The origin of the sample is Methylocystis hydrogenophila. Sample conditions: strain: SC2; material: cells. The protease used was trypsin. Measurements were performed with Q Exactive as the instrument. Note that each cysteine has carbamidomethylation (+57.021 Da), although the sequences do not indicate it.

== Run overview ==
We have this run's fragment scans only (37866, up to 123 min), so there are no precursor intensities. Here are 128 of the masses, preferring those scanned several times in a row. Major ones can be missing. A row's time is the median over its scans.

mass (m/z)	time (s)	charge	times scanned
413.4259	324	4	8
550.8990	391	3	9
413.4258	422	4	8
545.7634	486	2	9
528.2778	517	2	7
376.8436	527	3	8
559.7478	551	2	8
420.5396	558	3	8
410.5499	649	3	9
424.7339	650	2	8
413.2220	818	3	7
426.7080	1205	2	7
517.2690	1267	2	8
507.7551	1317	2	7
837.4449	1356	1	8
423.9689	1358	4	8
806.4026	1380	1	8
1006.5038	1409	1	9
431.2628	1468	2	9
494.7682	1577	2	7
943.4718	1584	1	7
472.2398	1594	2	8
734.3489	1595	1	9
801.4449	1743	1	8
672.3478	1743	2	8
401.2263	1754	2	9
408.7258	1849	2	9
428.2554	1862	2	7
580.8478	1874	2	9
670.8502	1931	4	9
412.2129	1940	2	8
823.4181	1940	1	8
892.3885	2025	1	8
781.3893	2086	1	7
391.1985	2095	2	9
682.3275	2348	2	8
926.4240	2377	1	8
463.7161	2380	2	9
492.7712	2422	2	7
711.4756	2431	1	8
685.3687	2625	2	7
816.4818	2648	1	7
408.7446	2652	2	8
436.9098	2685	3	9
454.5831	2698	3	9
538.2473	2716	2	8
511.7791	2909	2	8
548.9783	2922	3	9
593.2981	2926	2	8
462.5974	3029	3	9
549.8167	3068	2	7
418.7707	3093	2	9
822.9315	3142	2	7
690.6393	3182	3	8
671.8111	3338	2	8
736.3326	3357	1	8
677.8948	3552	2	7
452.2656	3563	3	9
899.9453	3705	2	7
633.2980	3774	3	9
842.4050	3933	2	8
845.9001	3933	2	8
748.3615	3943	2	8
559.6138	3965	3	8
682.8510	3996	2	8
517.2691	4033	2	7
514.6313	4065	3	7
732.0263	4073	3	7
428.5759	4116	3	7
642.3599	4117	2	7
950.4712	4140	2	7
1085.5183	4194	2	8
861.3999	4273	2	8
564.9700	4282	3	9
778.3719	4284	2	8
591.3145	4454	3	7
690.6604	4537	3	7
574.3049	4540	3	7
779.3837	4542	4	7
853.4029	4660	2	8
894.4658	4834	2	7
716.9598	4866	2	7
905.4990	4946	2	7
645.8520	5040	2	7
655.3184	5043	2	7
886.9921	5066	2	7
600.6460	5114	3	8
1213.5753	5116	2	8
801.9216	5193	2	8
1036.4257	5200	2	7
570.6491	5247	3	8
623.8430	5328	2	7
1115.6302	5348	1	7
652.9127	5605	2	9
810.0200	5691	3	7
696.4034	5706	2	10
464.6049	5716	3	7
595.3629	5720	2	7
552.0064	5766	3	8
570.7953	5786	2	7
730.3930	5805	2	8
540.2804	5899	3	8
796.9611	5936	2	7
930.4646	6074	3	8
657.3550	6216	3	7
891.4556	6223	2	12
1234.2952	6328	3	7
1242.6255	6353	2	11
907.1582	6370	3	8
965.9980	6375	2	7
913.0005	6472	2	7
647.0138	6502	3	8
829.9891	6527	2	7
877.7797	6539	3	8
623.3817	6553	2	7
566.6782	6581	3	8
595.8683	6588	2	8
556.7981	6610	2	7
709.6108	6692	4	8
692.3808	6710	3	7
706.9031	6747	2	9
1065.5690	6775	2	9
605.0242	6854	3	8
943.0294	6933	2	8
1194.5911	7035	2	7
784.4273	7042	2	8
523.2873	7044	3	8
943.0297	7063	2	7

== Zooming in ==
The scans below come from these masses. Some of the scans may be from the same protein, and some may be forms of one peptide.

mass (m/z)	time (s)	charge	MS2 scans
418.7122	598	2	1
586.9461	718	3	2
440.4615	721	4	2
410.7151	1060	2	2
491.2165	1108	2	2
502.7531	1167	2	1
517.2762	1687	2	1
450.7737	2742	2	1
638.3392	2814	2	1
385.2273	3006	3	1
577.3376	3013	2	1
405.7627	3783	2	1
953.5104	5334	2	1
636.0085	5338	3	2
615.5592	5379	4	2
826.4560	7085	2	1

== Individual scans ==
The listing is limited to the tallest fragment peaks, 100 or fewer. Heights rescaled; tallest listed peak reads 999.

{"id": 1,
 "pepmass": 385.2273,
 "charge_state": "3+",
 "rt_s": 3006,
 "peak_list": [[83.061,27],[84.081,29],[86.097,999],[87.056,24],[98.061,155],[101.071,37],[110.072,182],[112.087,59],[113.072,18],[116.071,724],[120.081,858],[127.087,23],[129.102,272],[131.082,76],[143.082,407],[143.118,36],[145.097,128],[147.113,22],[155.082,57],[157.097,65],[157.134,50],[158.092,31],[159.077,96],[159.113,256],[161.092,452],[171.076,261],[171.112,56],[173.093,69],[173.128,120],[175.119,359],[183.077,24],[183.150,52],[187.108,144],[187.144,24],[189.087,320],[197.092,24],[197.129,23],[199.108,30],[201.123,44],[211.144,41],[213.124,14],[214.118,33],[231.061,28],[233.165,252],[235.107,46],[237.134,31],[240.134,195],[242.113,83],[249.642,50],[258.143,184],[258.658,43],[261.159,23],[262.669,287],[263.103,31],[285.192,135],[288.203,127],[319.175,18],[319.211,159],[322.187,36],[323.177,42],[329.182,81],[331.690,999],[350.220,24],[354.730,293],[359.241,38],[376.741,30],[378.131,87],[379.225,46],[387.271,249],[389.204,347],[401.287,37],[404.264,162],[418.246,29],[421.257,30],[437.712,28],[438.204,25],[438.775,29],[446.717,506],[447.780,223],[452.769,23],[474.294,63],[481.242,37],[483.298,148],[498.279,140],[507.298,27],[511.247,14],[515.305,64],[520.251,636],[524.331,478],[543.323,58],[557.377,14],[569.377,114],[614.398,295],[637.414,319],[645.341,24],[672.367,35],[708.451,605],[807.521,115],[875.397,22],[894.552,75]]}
Best hit: STASVALHVLR
Confidence in the match: almost certain
Source protein: Ribonuclease E (rne, A0ABX6EJU7, Methylocystis rosea)
Assignments: 86.097: imm. L/I, 110.072: imm. H, 112.087: imm. R-NH3, 131.082: int. AS-CO, 143.118: int. VA-CO, 145.097: int. TA-CO, 155.082: int. TA-H2O, 158.092: y1-NH3, 159.077: int. AS, 159.113: int. SV-CO, 161.092: a2, 171.076: b2-H2O, 171.112: int. VA, 173.093: int. TA, 175.119: y1, 187.108: int. SV, 189.087: b2, 237.134: int. HV, 240.134: int. ASV-H2O, 242.113: b3-H2O, 258.143: int. ASV, 262.669: y4++, 288.203: y2, 319.211: y5++, 322.187: int. ALH, 329.182: int. ASVA, 350.220: int. LHV, 354.730: y6++, 379.225: parent-H2O+++, 387.271: y3, 404.264: y7++, 421.257: int. VALH, 438.775: y8-H2O++, 447.780: y8++, 474.294: y9-H2O++, 483.298: y9++, 507.298: y4-NH3, 524.331: y4, 637.414: y5, 708.451: y6, 807.521: y7, 894.552: y8

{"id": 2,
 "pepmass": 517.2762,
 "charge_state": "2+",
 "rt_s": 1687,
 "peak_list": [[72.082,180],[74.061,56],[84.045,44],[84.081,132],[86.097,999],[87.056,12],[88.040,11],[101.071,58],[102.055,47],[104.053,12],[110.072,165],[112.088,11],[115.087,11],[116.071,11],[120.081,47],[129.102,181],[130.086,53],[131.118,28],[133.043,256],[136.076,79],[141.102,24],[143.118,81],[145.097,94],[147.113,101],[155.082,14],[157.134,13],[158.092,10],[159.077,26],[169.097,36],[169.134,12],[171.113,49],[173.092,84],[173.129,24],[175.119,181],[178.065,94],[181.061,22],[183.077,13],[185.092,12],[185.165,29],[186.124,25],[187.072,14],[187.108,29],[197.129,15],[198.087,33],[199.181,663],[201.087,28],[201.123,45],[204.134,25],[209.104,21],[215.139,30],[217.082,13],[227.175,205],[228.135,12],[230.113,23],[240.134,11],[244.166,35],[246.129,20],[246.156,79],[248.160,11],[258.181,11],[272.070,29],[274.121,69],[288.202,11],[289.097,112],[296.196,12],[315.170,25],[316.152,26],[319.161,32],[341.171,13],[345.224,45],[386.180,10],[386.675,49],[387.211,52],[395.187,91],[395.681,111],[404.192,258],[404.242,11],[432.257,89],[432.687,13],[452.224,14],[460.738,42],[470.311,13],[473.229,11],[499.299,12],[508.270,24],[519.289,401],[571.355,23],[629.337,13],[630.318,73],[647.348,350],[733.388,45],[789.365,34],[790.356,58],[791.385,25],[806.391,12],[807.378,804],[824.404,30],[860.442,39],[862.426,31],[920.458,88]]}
Best hit: not identified

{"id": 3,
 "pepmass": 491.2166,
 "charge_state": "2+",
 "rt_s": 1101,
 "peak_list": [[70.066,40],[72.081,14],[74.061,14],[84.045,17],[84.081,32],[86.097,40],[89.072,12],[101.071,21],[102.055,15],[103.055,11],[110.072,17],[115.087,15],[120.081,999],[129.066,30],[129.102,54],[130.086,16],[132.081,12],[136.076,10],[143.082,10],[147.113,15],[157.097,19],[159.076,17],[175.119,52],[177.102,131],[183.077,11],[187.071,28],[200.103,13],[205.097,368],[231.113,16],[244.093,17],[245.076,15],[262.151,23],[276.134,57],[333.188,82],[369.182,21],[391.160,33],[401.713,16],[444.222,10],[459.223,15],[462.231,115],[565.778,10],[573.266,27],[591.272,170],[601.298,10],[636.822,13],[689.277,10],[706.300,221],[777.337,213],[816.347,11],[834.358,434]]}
Best hit: FGAEEDASR
Confidence in the match: highly likely
Alternative assignments: FGAEDEASR (less likely)
Source protein: Ribonuclease E (rne, A0ABX6EJU7, Methylocystis rosea)
Assignments under the best match: 84.045: imm. E-H2O, 101.071: int. GA-CO, 102.055: imm. E, 120.081: imm. F, 129.066: int. GA, 159.076: int. AS, 175.119: y1, 177.102: a2, 187.071: int. DA, 205.097: b2, 245.076: int. ED, 262.151: y2, 276.134: b3, 333.188: y3, 689.277: y6-NH3, 706.300: y6, 777.337: y7, 816.347: y8-H2O, 834.358: y8

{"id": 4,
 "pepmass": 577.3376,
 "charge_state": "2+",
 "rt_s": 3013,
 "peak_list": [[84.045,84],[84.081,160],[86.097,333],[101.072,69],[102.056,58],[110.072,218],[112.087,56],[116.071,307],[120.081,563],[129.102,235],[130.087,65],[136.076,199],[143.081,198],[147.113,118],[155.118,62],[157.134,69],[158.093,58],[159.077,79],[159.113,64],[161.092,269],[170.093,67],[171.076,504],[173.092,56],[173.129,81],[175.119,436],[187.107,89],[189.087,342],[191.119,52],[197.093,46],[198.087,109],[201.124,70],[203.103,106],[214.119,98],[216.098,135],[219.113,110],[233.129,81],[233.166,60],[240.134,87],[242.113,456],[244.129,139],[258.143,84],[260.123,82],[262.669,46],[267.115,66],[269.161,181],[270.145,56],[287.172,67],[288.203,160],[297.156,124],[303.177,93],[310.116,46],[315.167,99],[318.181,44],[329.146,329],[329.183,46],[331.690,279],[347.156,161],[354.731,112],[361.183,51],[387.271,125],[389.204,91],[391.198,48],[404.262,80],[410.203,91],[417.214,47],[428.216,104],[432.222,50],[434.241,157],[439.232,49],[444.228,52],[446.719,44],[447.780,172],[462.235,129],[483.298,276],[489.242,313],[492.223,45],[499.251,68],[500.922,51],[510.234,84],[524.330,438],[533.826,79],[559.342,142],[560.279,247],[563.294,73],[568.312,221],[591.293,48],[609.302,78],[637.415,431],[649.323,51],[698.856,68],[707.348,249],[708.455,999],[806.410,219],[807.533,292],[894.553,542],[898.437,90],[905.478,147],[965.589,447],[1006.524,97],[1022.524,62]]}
The same neutral mass as scan 1, in a different charge state and at about the same time. Shared peaks include that scan's y4, y5, y6, y6++, y7++, y8, y8++ and y9++.
Best hit: STASVALHVLR
Confidence in the match: almost certain
Source protein: Ribonuclease E (rne, A0ABX6EJU7, Methylocystis rosea)
Assignments: 86.097: imm. L/I, 110.072: imm. H, 112.087: imm. R-NH3, 158.093: y1-NH3, 159.077: int. AS, 159.113: int. SV-CO, 161.092: a2, 171.076: b2-H2O, 173.092: int. TA, 175.119: y1, 187.107: int. SV, 189.087: b2, 240.134: int. ASV-H2O, 242.113: b3-H2O, 258.143: int. ASV, 260.123: b3, 288.203: y2, 329.146: b4-H2O, 329.183: int. ASVA, 347.156: b4, 354.731: y6++, 387.271: y3, 404.262: y7++, 428.216: b5-H2O, 447.780: y8++, 483.298: y9++, 499.251: b6-H2O, 524.330: y4, 533.826: y10++, 637.415: y5, 708.455: y6, 894.553: y8, 965.589: y9
Probably co-isolated: GGTVVGDHTVVFAGAGER (3+), giving 216.098: b3, 315.167: b4, 361.183: y3, 432.222: y4, 489.242: y5, 560.279: y6, 707.348: y7, 905.478: y9, 1022.524: b11

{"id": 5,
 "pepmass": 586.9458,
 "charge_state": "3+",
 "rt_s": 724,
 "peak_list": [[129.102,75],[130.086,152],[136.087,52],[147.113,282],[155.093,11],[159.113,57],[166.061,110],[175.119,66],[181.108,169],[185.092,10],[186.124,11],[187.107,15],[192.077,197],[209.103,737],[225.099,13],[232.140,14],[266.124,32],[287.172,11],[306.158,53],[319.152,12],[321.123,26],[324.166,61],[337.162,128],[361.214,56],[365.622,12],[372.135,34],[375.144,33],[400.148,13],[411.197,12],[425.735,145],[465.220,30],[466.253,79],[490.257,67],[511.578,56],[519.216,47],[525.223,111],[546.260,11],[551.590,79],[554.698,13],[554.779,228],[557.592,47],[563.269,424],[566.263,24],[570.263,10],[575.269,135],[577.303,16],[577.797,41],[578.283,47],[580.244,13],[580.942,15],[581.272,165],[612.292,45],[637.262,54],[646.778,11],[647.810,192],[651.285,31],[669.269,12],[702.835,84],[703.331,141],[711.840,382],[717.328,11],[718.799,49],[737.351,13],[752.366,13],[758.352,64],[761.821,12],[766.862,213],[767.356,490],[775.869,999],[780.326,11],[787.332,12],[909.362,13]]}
Best hit: AHQQADEEERVPHGR
Confidence in the match: almost certain
Source protein: Ribonuclease E (rne, A0ABX6EJU7, Methylocystis rosea)
Assignments: 175.119: y1, 181.108: a2, 209.103: b2, 232.140: y2, 266.124: int. HQ, 319.152: b3-H2O, 337.162: b3, 361.214: y6++, 425.735: y7++, 465.220: b4, 466.253: y4, 490.257: y8++, 546.260: y9-NH3++, 554.779: y9++, 563.269: y14+++, 580.942: parent-H2O+++, 581.272: parent-NH3+++, 612.292: y10++, 647.810: y11++, 651.285: b6, 702.835: y12-H2O++, 703.331: y12-NH3++, 711.840: y12++, 766.862: y13-H2O++, 767.356: y13-NH3++, 775.869: y13++, 780.326: b7, 909.362: b8

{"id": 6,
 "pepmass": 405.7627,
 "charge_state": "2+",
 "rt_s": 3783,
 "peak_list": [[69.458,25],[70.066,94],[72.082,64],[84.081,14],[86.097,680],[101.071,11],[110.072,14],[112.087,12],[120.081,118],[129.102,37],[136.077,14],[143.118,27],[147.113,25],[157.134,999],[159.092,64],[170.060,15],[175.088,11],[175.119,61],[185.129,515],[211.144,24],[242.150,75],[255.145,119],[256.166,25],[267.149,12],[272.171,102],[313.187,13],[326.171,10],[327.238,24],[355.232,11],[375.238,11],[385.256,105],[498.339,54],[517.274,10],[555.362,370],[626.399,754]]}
Best hit: ALAGLLPR
Confidence in the match: almost certain
Source protein: Cytochrome c biogenesis ATP-binding export protein CcmA (ccmA, A0A9W6LTC9, Methylocystis echinoides)
Assignments: 70.066: imm. P, 86.097: imm. L/I, 112.087: imm. R-NH3, 157.134: a2, 175.119: y1, 185.129: b2, 211.144: int. LP, 242.150: int. LAG, 255.145: y2-NH3, 256.166: b3, 272.171: y2, 313.187: b4, 355.232: int. LAGL, 385.256: y3, 498.339: y4, 555.362: y5, 626.399: y6

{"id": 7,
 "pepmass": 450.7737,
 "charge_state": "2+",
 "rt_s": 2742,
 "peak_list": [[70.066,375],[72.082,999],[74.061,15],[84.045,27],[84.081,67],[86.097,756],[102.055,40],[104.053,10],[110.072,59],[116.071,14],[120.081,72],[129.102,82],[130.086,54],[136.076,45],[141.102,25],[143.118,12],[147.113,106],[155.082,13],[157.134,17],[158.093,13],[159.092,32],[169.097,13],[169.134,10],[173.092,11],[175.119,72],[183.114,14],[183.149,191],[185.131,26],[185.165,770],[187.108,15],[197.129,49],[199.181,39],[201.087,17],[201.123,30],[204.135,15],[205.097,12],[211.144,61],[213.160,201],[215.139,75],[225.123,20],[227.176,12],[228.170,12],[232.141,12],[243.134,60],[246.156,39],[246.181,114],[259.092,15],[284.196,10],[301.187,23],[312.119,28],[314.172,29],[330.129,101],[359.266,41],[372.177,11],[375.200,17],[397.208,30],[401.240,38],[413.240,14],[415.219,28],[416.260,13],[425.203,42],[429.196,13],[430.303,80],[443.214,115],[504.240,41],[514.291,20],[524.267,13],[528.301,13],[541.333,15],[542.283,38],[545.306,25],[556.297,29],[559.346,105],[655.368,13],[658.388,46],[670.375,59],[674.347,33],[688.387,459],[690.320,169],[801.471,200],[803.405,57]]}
Best hit: VLEEALVK
Confidence in the match: almost certain
Source protein: Ribonuclease E (rne, A0ABX6EJU7, Methylocystis rosea)
Assignments: 72.082: imm. V, 84.045: imm. E-H2O, 84.081: imm. K-NH3, 86.097: imm. L/I, 102.055: imm. E, 129.102: y1-H2O, 130.086: y1-NH3, 147.113: y1, 173.092: int. EA-CO, 185.165: a2, 201.087: int. EA, 213.160: b2, 215.139: int. LE-CO, 225.123: int. LE-H2O, 228.170: y2-H2O, 243.134: int. LE, 246.181: y2, 259.092: int. EE, 284.196: int. ALV, 312.119: int. EEA-H2O, 314.172: int. EAL, 330.129: int. EEA, 359.266: y3, 372.177: int. LEE, 401.240: y7++, 413.240: int. EALV, 430.303: y4, 443.214: int. LEEA, 514.291: a5, 524.267: b5-H2O, 541.333: y5-H2O, 542.283: b5, 559.346: y5, 655.368: b6, 670.375: y6-H2O, 688.387: y6, 801.471: y7

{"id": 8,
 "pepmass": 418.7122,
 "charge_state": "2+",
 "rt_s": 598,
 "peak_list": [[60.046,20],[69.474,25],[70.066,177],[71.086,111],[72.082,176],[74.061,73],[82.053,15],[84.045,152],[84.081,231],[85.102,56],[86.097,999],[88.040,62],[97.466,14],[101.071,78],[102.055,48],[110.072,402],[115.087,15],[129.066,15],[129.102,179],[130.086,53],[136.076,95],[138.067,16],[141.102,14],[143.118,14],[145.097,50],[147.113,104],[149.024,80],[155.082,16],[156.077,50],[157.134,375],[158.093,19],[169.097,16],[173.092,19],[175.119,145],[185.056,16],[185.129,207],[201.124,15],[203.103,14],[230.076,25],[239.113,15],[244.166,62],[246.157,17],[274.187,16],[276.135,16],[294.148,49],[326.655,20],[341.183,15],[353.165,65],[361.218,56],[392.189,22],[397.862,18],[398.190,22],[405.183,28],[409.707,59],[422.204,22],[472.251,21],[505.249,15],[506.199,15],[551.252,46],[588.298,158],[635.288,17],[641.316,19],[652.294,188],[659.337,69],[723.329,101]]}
Best hit: LATEQM[Oxidation]K
Confidence in the match: almost certain
Source protein: Uncharacterized protein (EHO51_14070, A0A3G8M6Z3, Methylocystis rosea)
Assignments: 74.061: imm. T, 84.045: imm. E-H2O, 84.081: imm. K-NH3, 86.097: imm. L/I, 101.071: imm. Q, 102.055: imm. E, 129.102: y1-H2O, 130.086: y1-NH3, 145.097: int. AT-CO, 147.113: y1, 155.082: int. AT-H2O, 157.134: a2, 173.092: int. AT, 185.129: b2, 294.148: y2, 326.655: y5++, 353.165: y6-H2O++, 405.183: y3-NH3, 409.707: parent-H2O++, 422.204: y3, 551.252: y4, 588.298: y5-CH4SO, 652.294: y5, 659.337: y6-CH4SO, 723.329: y6

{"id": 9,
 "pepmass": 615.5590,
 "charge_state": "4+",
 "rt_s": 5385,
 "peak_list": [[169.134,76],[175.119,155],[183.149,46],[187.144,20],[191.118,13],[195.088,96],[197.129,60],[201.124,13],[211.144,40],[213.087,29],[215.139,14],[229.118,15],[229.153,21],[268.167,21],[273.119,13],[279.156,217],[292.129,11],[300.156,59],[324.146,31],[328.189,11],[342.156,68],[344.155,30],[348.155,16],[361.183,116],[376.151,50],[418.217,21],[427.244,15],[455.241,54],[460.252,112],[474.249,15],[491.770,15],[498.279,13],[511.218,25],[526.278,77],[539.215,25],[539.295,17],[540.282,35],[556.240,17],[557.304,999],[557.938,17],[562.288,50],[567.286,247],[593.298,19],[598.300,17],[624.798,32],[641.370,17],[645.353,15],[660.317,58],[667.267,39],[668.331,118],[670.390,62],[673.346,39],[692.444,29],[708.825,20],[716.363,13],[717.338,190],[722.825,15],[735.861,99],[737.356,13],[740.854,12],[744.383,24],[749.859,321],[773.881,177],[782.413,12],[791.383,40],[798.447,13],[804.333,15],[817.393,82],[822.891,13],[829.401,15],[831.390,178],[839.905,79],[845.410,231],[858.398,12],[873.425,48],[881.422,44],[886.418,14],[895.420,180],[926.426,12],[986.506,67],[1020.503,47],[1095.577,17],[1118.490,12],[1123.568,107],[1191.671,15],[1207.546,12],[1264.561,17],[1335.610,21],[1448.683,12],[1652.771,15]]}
Best hit: HGFLAFAEIHPDYYQIPVADR
Confidence in the match: almost certain
Source protein: Ribonuclease E (rne, A0ABX6EJU7, Methylocystis rosea)
Assignments: 169.134: int. PV-CO, 175.119: y1, 183.149: int. IP-CO, 195.088: b2, 197.129: int. PV, 211.144: int. IP, 213.087: int. PD, 268.167: int. PVA, 273.119: y2-NH3, 279.156: y5++, 292.129: int. YQ, 324.146: b3-H2O, 342.156: b3, 344.155: y3-NH3, 348.155: int. FAE, 361.183: y3, 376.151: int. PDY, 427.244: a4, 455.241: b4, 460.252: y4, 498.279: a5, 526.278: b5, 539.215: int. PDYY, 539.295: y5-H2O, 540.282: y5-NH3, 557.304: y5, 562.288: b10++, 645.353: a6, 660.317: y11-NH3++, 668.331: b12++, 670.390: y6, 673.346: b6, 737.356: y12++, 740.854: b13-H2O++, 744.383: b7, 749.859: b13++, 798.447: y7, 831.390: b14++, 873.425: b8, 886.418: b15-H2O++, 895.420: b15++, 986.506: b9, 1095.577: a10, 1123.568: b10

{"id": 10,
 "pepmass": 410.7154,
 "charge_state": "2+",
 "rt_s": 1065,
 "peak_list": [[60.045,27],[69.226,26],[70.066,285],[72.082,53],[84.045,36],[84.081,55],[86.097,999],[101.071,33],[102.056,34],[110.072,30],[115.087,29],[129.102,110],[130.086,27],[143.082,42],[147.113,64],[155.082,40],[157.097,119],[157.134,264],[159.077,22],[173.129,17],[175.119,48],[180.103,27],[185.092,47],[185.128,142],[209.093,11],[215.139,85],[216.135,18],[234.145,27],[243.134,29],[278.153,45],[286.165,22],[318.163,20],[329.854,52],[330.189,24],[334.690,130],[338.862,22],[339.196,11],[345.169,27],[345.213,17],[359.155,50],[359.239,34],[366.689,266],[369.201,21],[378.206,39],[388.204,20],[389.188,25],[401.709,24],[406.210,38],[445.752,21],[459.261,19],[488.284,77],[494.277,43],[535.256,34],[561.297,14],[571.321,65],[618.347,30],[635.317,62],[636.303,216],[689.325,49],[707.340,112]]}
Relative to scan 8, the neutral mass is about 15.99 Da lighter. Recurring here: scan 8's b2 and y1. Moved by the same mass: scan 8's y2 to 278.153, y3 to 406.210, y4 to 535.256, y5 to 636.303, y6 to 707.340.
Best hit: LATEQMK
Confidence in the match: almost certain
Source protein: Uncharacterized protein (EHO51_14070, A0A3G8M6Z3, Methylocystis rosea)
Assignments: 84.045: imm. E-H2O, 84.081: imm. K-NH3, 86.097: imm. L/I, 101.071: imm. Q, 102.056: imm. E, 129.102: y1-H2O, 130.086: y1-NH3, 147.113: y1, 157.134: a2, 185.128: b2, 278.153: y2, 345.169: y6-H2O++, 359.155: int. TEQ, 388.204: y3-H2O, 389.188: y3-NH3, 401.709: parent-H2O++, 406.210: y3, 535.256: y4, 636.303: y5, 689.325: y6-H2O, 707.340: y6

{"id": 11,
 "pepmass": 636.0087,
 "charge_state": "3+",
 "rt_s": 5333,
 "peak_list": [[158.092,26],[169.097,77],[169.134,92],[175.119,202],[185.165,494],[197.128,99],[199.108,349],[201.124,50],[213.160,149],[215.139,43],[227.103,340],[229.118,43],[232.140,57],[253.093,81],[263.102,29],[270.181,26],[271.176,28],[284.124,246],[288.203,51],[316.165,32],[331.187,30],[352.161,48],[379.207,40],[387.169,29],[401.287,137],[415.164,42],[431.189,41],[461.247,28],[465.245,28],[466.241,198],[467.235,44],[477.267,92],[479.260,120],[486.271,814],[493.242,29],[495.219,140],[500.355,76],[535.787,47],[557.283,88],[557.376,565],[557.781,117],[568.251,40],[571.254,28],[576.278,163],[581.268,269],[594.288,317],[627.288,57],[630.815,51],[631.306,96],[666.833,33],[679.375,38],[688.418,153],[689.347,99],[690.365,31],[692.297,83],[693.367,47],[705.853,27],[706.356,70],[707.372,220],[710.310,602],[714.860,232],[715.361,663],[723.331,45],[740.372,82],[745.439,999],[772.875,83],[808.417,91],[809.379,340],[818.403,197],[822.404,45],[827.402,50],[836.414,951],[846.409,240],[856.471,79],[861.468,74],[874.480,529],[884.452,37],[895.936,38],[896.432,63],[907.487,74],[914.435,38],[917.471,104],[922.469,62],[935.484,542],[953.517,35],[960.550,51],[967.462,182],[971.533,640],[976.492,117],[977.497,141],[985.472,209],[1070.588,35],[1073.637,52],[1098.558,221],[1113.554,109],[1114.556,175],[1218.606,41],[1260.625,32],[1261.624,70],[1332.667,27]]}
Best hit: EIVHDLEVPEGMGVILR
Confidence in the match: almost certain
Source protein: Ribonuclease E (rne, A0ABX6EJU7, Methylocystis rosea)
Assignments: 158.092: y1-NH3, 169.134: int. VP-CO, 175.119: y1, 197.128: int. VP, 199.108: int. PE-CO, 201.124: int. DL-CO, 215.139: a2, 227.103: int. PE, 229.118: int. DL, 253.093: int. HD, 270.181: int. GVI, 271.176: y2-NH3, 284.124: int. PEG, 288.203: y2, 352.161: int. VHD, 401.287: y3, 415.164: int. PEGM, 461.247: b4-H2O, 465.245: int. IVHD, 477.267: y9-H2O++, 479.260: b4, 486.271: y9++, 495.219: int. HDLE, 500.355: y4, 557.376: y5, 571.254: int. PEGMGV, 576.278: b5-H2O, 594.288: b5, 679.375: a6, 688.418: y6, 707.372: b6, 745.439: y7, 808.417: a7, 818.403: b7-H2O, 836.414: b7, 856.471: y8-H2O, 874.480: y8, 907.487: a8, 917.471: b8-H2O, 935.484: b8, 953.517: y9-H2O, 971.533: y9, 1218.606: b11
Probably co-isolated: LVFDPAFHDTETLLER (3+), giving 213.160: b2, 861.468: y7, 976.492: y8, 1113.554: y9, 1260.625: y10

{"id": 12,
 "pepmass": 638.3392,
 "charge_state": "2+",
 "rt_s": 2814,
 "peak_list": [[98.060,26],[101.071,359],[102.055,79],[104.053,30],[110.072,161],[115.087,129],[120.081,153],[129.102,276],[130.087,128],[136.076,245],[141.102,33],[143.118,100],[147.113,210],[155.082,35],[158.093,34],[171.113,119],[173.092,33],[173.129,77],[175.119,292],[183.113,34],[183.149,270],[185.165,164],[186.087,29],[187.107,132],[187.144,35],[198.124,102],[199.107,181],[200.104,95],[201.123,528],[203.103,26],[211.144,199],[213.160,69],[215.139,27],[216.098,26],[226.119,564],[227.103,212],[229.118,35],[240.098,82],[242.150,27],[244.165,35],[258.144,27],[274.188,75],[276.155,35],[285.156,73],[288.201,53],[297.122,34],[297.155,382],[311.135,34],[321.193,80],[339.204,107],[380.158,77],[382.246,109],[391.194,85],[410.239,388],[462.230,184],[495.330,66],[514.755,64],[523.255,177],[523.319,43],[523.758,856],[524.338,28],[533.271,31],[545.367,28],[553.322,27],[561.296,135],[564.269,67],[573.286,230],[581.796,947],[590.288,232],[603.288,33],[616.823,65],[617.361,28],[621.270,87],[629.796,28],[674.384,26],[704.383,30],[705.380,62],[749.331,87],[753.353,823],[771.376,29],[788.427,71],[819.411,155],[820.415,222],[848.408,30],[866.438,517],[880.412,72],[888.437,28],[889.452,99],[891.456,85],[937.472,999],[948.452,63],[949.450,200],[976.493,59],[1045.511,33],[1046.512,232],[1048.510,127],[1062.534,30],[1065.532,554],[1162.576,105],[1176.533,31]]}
Best hit: LPQAIYQASER
Confidence in the match: almost certain
Source protein: Sodium:solute symporter (F7D13_06435, A0ABX6EJX3, Methylocystis rosea)
Assignments: 101.071: imm. Q, 102.055: imm. E, 136.076: imm. Y, 158.093: y1-NH3, 175.119: y1, 183.149: a2, 198.124: int. PQ-CO, 200.104: int. QA, 211.144: b2, 226.119: int. PQ, 297.155: int. PQA, 321.193: b3-H2O, 339.204: b3, 382.246: a4, 391.194: y3, 410.239: b4, 462.230: y4, 495.330: a5, 523.319: b5, 533.271: y9++, 573.286: y10-NH3++, 581.796: y10++, 590.288: y5, 753.353: y6, 866.438: y7, 937.472: y8, 1048.510: y9-NH3, 1065.532: y9, 1162.576: y10

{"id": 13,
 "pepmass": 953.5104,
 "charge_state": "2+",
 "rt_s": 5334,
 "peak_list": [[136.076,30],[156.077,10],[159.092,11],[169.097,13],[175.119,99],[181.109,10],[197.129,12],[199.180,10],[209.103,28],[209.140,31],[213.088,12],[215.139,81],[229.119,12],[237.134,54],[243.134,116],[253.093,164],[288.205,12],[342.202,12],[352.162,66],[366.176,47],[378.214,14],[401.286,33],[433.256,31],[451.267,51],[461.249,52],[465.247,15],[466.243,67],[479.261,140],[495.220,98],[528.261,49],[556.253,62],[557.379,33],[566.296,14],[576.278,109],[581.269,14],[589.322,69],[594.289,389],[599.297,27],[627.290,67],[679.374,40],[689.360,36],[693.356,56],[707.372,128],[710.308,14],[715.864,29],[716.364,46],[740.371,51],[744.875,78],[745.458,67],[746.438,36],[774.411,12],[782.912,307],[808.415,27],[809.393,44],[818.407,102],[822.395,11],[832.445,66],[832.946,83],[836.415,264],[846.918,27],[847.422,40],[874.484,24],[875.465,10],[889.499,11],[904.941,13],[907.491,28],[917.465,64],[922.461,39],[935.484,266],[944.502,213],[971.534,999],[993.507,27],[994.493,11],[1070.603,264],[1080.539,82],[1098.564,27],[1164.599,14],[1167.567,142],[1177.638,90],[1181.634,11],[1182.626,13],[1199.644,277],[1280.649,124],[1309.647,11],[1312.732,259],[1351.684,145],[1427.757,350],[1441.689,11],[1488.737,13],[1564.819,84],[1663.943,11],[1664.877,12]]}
The same neutral mass as scan 11, at another charge and at about the same time. Shared peaks include scan 11's b7, b8, y1, y2, y3, y5, y8 and y9.
Best hit: EIVHDLEVPEGMGVILR
Confidence in the match: almost certain
Source protein: Ribonuclease E (rne, A0ABX6EJU7, Methylocystis rosea)
Assignments: 175.119: y1, 197.129: int. VP, 209.140: int. VH-CO, 215.139: a2, 229.119: int. DL, 237.134: int. VH, 243.134: b2, 253.093: int. HD, 288.205: y2, 342.202: b3, 352.162: int. VHD, 366.176: int. HDL, 401.286: y3, 451.267: a4, 461.249: b4-H2O, 465.247: int. IVHD, 479.261: b4, 495.220: int. HDLE, 557.379: y5, 566.296: a5, 576.278: b5-H2O, 594.289: b5, 679.374: a6, 689.360: b6-H2O, 707.372: b6, 782.912: y14++, 808.415: a7, 818.407: b7-H2O, 832.445: y15++, 832.946: y15++ isotope, 836.415: b7, 874.484: y8, 907.491: a8, 917.465: b8-H2O, 935.484: b8, 944.502: parent-H2O++, 971.534: y9, 1070.603: y10, 1181.634: y11-H2O, 1182.626: y11-NH3, 1199.644: y11, 1312.732: y12, 1427.757: y13, 1564.819: y14

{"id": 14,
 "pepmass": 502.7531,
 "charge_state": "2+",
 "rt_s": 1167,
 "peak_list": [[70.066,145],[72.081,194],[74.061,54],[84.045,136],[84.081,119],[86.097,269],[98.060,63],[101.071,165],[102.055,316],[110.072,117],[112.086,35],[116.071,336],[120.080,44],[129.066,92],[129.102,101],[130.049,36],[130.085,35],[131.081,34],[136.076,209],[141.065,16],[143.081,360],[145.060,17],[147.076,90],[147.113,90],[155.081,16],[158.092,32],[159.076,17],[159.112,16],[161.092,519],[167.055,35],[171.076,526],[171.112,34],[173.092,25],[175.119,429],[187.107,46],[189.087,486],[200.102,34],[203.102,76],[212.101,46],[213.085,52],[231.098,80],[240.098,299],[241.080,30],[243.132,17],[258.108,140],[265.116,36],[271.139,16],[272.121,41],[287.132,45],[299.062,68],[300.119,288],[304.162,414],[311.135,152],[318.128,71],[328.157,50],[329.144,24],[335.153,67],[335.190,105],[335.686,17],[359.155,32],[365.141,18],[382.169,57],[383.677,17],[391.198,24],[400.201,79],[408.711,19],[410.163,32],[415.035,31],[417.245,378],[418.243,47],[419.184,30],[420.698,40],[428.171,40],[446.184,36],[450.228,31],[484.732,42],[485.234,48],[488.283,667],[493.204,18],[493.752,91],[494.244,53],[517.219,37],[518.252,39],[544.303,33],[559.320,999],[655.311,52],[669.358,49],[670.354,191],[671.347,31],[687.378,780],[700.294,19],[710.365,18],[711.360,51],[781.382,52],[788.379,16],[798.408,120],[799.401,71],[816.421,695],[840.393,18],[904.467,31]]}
Best hit: STEQAALER
Confidence in the match: almost certain
Source protein: Sodium:solute symporter (F7D13_06435, A0ABX6EJX3, Methylocystis rosea)
Assignments: 74.061: imm. T, 84.045: imm. E-H2O, 86.097: imm. L/I, 101.071: imm. Q, 102.055: imm. E, 112.086: imm. R-NH3, 143.081: int. AA, 158.092: y1-NH3, 161.092: a2, 171.076: b2-H2O, 175.119: y1, 189.087: b2, 200.102: int. QA, 203.102: int. TE-CO, 213.085: int. TE-H2O, 231.098: int. TE, 240.098: int. EQ-H2O, 243.132: int. LE, 258.108: int. EQ, 271.139: int. QAA, 287.132: y2-NH3, 300.119: b3-H2O, 304.162: y2, 311.135: int. EQA-H2O, 318.128: b3, 329.144: int. EQA, 335.190: y6-H2O++, 359.155: int. TEQ, 400.201: y7-NH3++, 408.711: y7++, 417.245: y3, 446.184: b4, 450.228: y8-H2O++, 488.283: y4, 493.752: parent-H2O++, 494.244: parent-NH3++, 559.320: y5, 670.354: y6-NH3, 687.378: y6, 798.408: y7-H2O, 799.401: y7-NH3, 816.421: y7

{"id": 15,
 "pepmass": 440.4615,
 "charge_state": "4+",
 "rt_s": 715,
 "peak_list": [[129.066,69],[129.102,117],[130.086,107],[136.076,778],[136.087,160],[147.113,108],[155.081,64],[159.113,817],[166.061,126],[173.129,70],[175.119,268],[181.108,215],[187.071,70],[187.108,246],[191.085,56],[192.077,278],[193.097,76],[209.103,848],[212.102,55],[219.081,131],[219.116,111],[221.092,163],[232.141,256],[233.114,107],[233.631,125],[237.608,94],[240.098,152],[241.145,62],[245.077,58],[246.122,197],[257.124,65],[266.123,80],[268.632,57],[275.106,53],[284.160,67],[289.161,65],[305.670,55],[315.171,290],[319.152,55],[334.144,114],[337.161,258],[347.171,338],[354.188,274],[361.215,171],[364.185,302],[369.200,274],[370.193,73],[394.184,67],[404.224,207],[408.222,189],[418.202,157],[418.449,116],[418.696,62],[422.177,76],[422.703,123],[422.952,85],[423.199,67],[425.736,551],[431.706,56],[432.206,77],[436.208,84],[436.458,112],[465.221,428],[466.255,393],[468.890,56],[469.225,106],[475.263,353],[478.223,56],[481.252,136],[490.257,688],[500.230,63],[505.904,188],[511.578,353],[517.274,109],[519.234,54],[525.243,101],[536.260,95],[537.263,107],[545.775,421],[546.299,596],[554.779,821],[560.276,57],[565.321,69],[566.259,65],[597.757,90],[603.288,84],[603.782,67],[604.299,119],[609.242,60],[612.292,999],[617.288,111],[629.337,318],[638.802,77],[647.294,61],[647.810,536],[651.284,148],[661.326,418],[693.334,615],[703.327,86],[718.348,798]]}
The same neutral mass as scan 5, in a different charge state and at about the same time. Shared peaks include scan 5's y2, y4, y6++, y7++, y8++, y9++, y10++ and y11++.
Best hit: AHQQADEEERVPHGR
Confidence in the match: almost certain
Source protein: Ribonuclease E (rne, A0ABX6EJU7, Methylocystis rosea)
Assignments: 175.119: y1, 181.108: a2, 187.071: int. AD, 209.103: b2, 232.141: y2, 233.114: b4++, 233.631: y4++, 241.145: y6+++, 245.077: int. DE, 257.124: int. QQ, 266.123: int. HQ, 268.632: b5++, 284.160: y7+++, 319.152: b3-H2O, 337.161: b3, 361.215: y6++, 369.200: y3, 394.184: int. HQQ, 422.703: y14++++, 422.952: y14++++ isotope, 423.199: y14++++ 2nd isotope, 425.736: y7++, 432.206: y11+++, 436.208: parent-NH3++++, 436.458: parent-NH3++++ isotope, 465.221: b4, 466.255: y4, 481.252: y8-H2O++, 490.257: y8++, 519.234: b5-NH3, 536.260: b5, 545.775: y9-H2O++, 554.779: y9++, 565.321: y5, 597.757: b10++, 603.288: y10-H2O++, 603.782: y10-NH3++, 612.292: y10++, 638.802: y11-H2O++, 647.294: b11++, 647.810: y11++, 651.284: b6, 703.327: y12-NH3++
Probably co-isolated: YGGSVENR (2+), giving 221.092: b2, 289.161: y2, 418.202: y3, 517.274: y4, 661.326: y6, 718.348: y7

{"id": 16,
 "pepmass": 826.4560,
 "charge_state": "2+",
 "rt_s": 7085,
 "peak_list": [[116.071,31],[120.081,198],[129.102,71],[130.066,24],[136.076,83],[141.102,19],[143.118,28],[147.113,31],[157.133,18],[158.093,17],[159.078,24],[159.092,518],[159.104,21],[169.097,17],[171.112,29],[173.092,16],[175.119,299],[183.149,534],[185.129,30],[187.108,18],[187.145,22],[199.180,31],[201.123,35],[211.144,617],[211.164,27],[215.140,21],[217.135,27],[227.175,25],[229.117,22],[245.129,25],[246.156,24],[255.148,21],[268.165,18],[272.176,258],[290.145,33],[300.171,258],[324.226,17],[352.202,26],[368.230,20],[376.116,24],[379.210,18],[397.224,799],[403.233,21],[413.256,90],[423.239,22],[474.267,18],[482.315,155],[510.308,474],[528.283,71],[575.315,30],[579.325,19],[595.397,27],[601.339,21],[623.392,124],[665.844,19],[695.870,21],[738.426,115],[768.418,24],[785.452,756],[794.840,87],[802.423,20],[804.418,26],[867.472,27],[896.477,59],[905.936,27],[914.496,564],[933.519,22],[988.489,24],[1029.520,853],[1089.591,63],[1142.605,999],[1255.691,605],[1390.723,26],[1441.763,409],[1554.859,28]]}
Best hit: PLWLLDEPLTALDR
Confidence in the match: almost certain
Source protein: Cytochrome c biogenesis ATP-binding export protein CcmA (ccmA, A0A9W6LTC9, Methylocystis echinoides)
Assignments: 157.133: int. AL-CO, 158.093: y1-NH3, 159.092: imm. W, 173.092: int. TA, 175.119: y1, 183.149: a2, 185.129: int. AL, 187.145: int. LT-CO, 199.180: int. LL-CO, 201.123: int. LD-CO, 211.144: b2, 215.140: int. LT, 227.175: int. LL, 229.117: int. LD, 272.176: int. LW-CO, 290.145: y2, 300.171: int. LW, 379.210: b3-H2O, 397.224: b3, 403.233: y3, 413.256: int. LWL, 474.267: y4, 482.315: a4, 510.308: b4, 528.283: int. WLLD, 575.315: y5, 595.397: a5, 623.392: b5, 738.426: b6, 768.418: y7-NH3, 785.452: y7, 896.477: y8-H2O, 914.496: y8, 1029.520: y9, 1142.605: y10, 1255.691: y11, 1441.763: y12, 1554.859: y13

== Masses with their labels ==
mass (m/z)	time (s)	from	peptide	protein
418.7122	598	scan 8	LATEQM[Oxidation]K	Uncharacterized protein (A0A3G8M6Z3)
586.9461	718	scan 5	AHQQADEEERVPHGR	rne
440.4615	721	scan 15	AHQQADEEERVPHGR	rne
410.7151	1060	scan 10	LATEQMK	Uncharacterized protein (A0A3G8M6Z3)
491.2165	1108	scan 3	FGAEEDASR	rne
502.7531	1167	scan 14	STEQAALER	Sodium:solute symporter (A0ABX6EJX3)
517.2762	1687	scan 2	unknown	-
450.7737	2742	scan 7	VLEEALVK	rne
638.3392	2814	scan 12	LPQAIYQASER	Sodium:solute symporter (A0ABX6EJX3)
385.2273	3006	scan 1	STASVALHVLR	rne
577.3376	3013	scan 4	STASVALHVLR	rne
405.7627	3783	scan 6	ALAGLLPR	ccmA
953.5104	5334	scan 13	EIVHDLEVPEGMGVILR	rne
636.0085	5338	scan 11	EIVHDLEVPEGMGVILR	rne
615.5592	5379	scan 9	HGFLAFAEIHPDYYQIPVADR	rne
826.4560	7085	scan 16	PLWLLDEPLTALDR	ccmA

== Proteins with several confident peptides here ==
- Scans 1, 3, 4, 5, 7, 9, 11, 13 and 15: 6 peptides of Ribonuclease E (rne, A0ABX6EJU7, Methylocystis rosea). These scans cover residues 66-86, 96-110, 399-415, 660-678 and 796-804 of its 1001 residues.
- Scans 6 and 16: 2 peptides of Cytochrome c biogenesis ATP-binding export protein CcmA (ccmA, A0A9W6LTC9, Methylocystis echinoides). These scans cover residues 88-95 and 191-204 of its 246 residues.
- Scans 12 and 14: 2 peptides of Sodium:solute symporter (F7D13_06435, A0ABX6EJX3, Methylocystis rosea). These scans cover residues 5-13 and 344-354 of its 592 residues.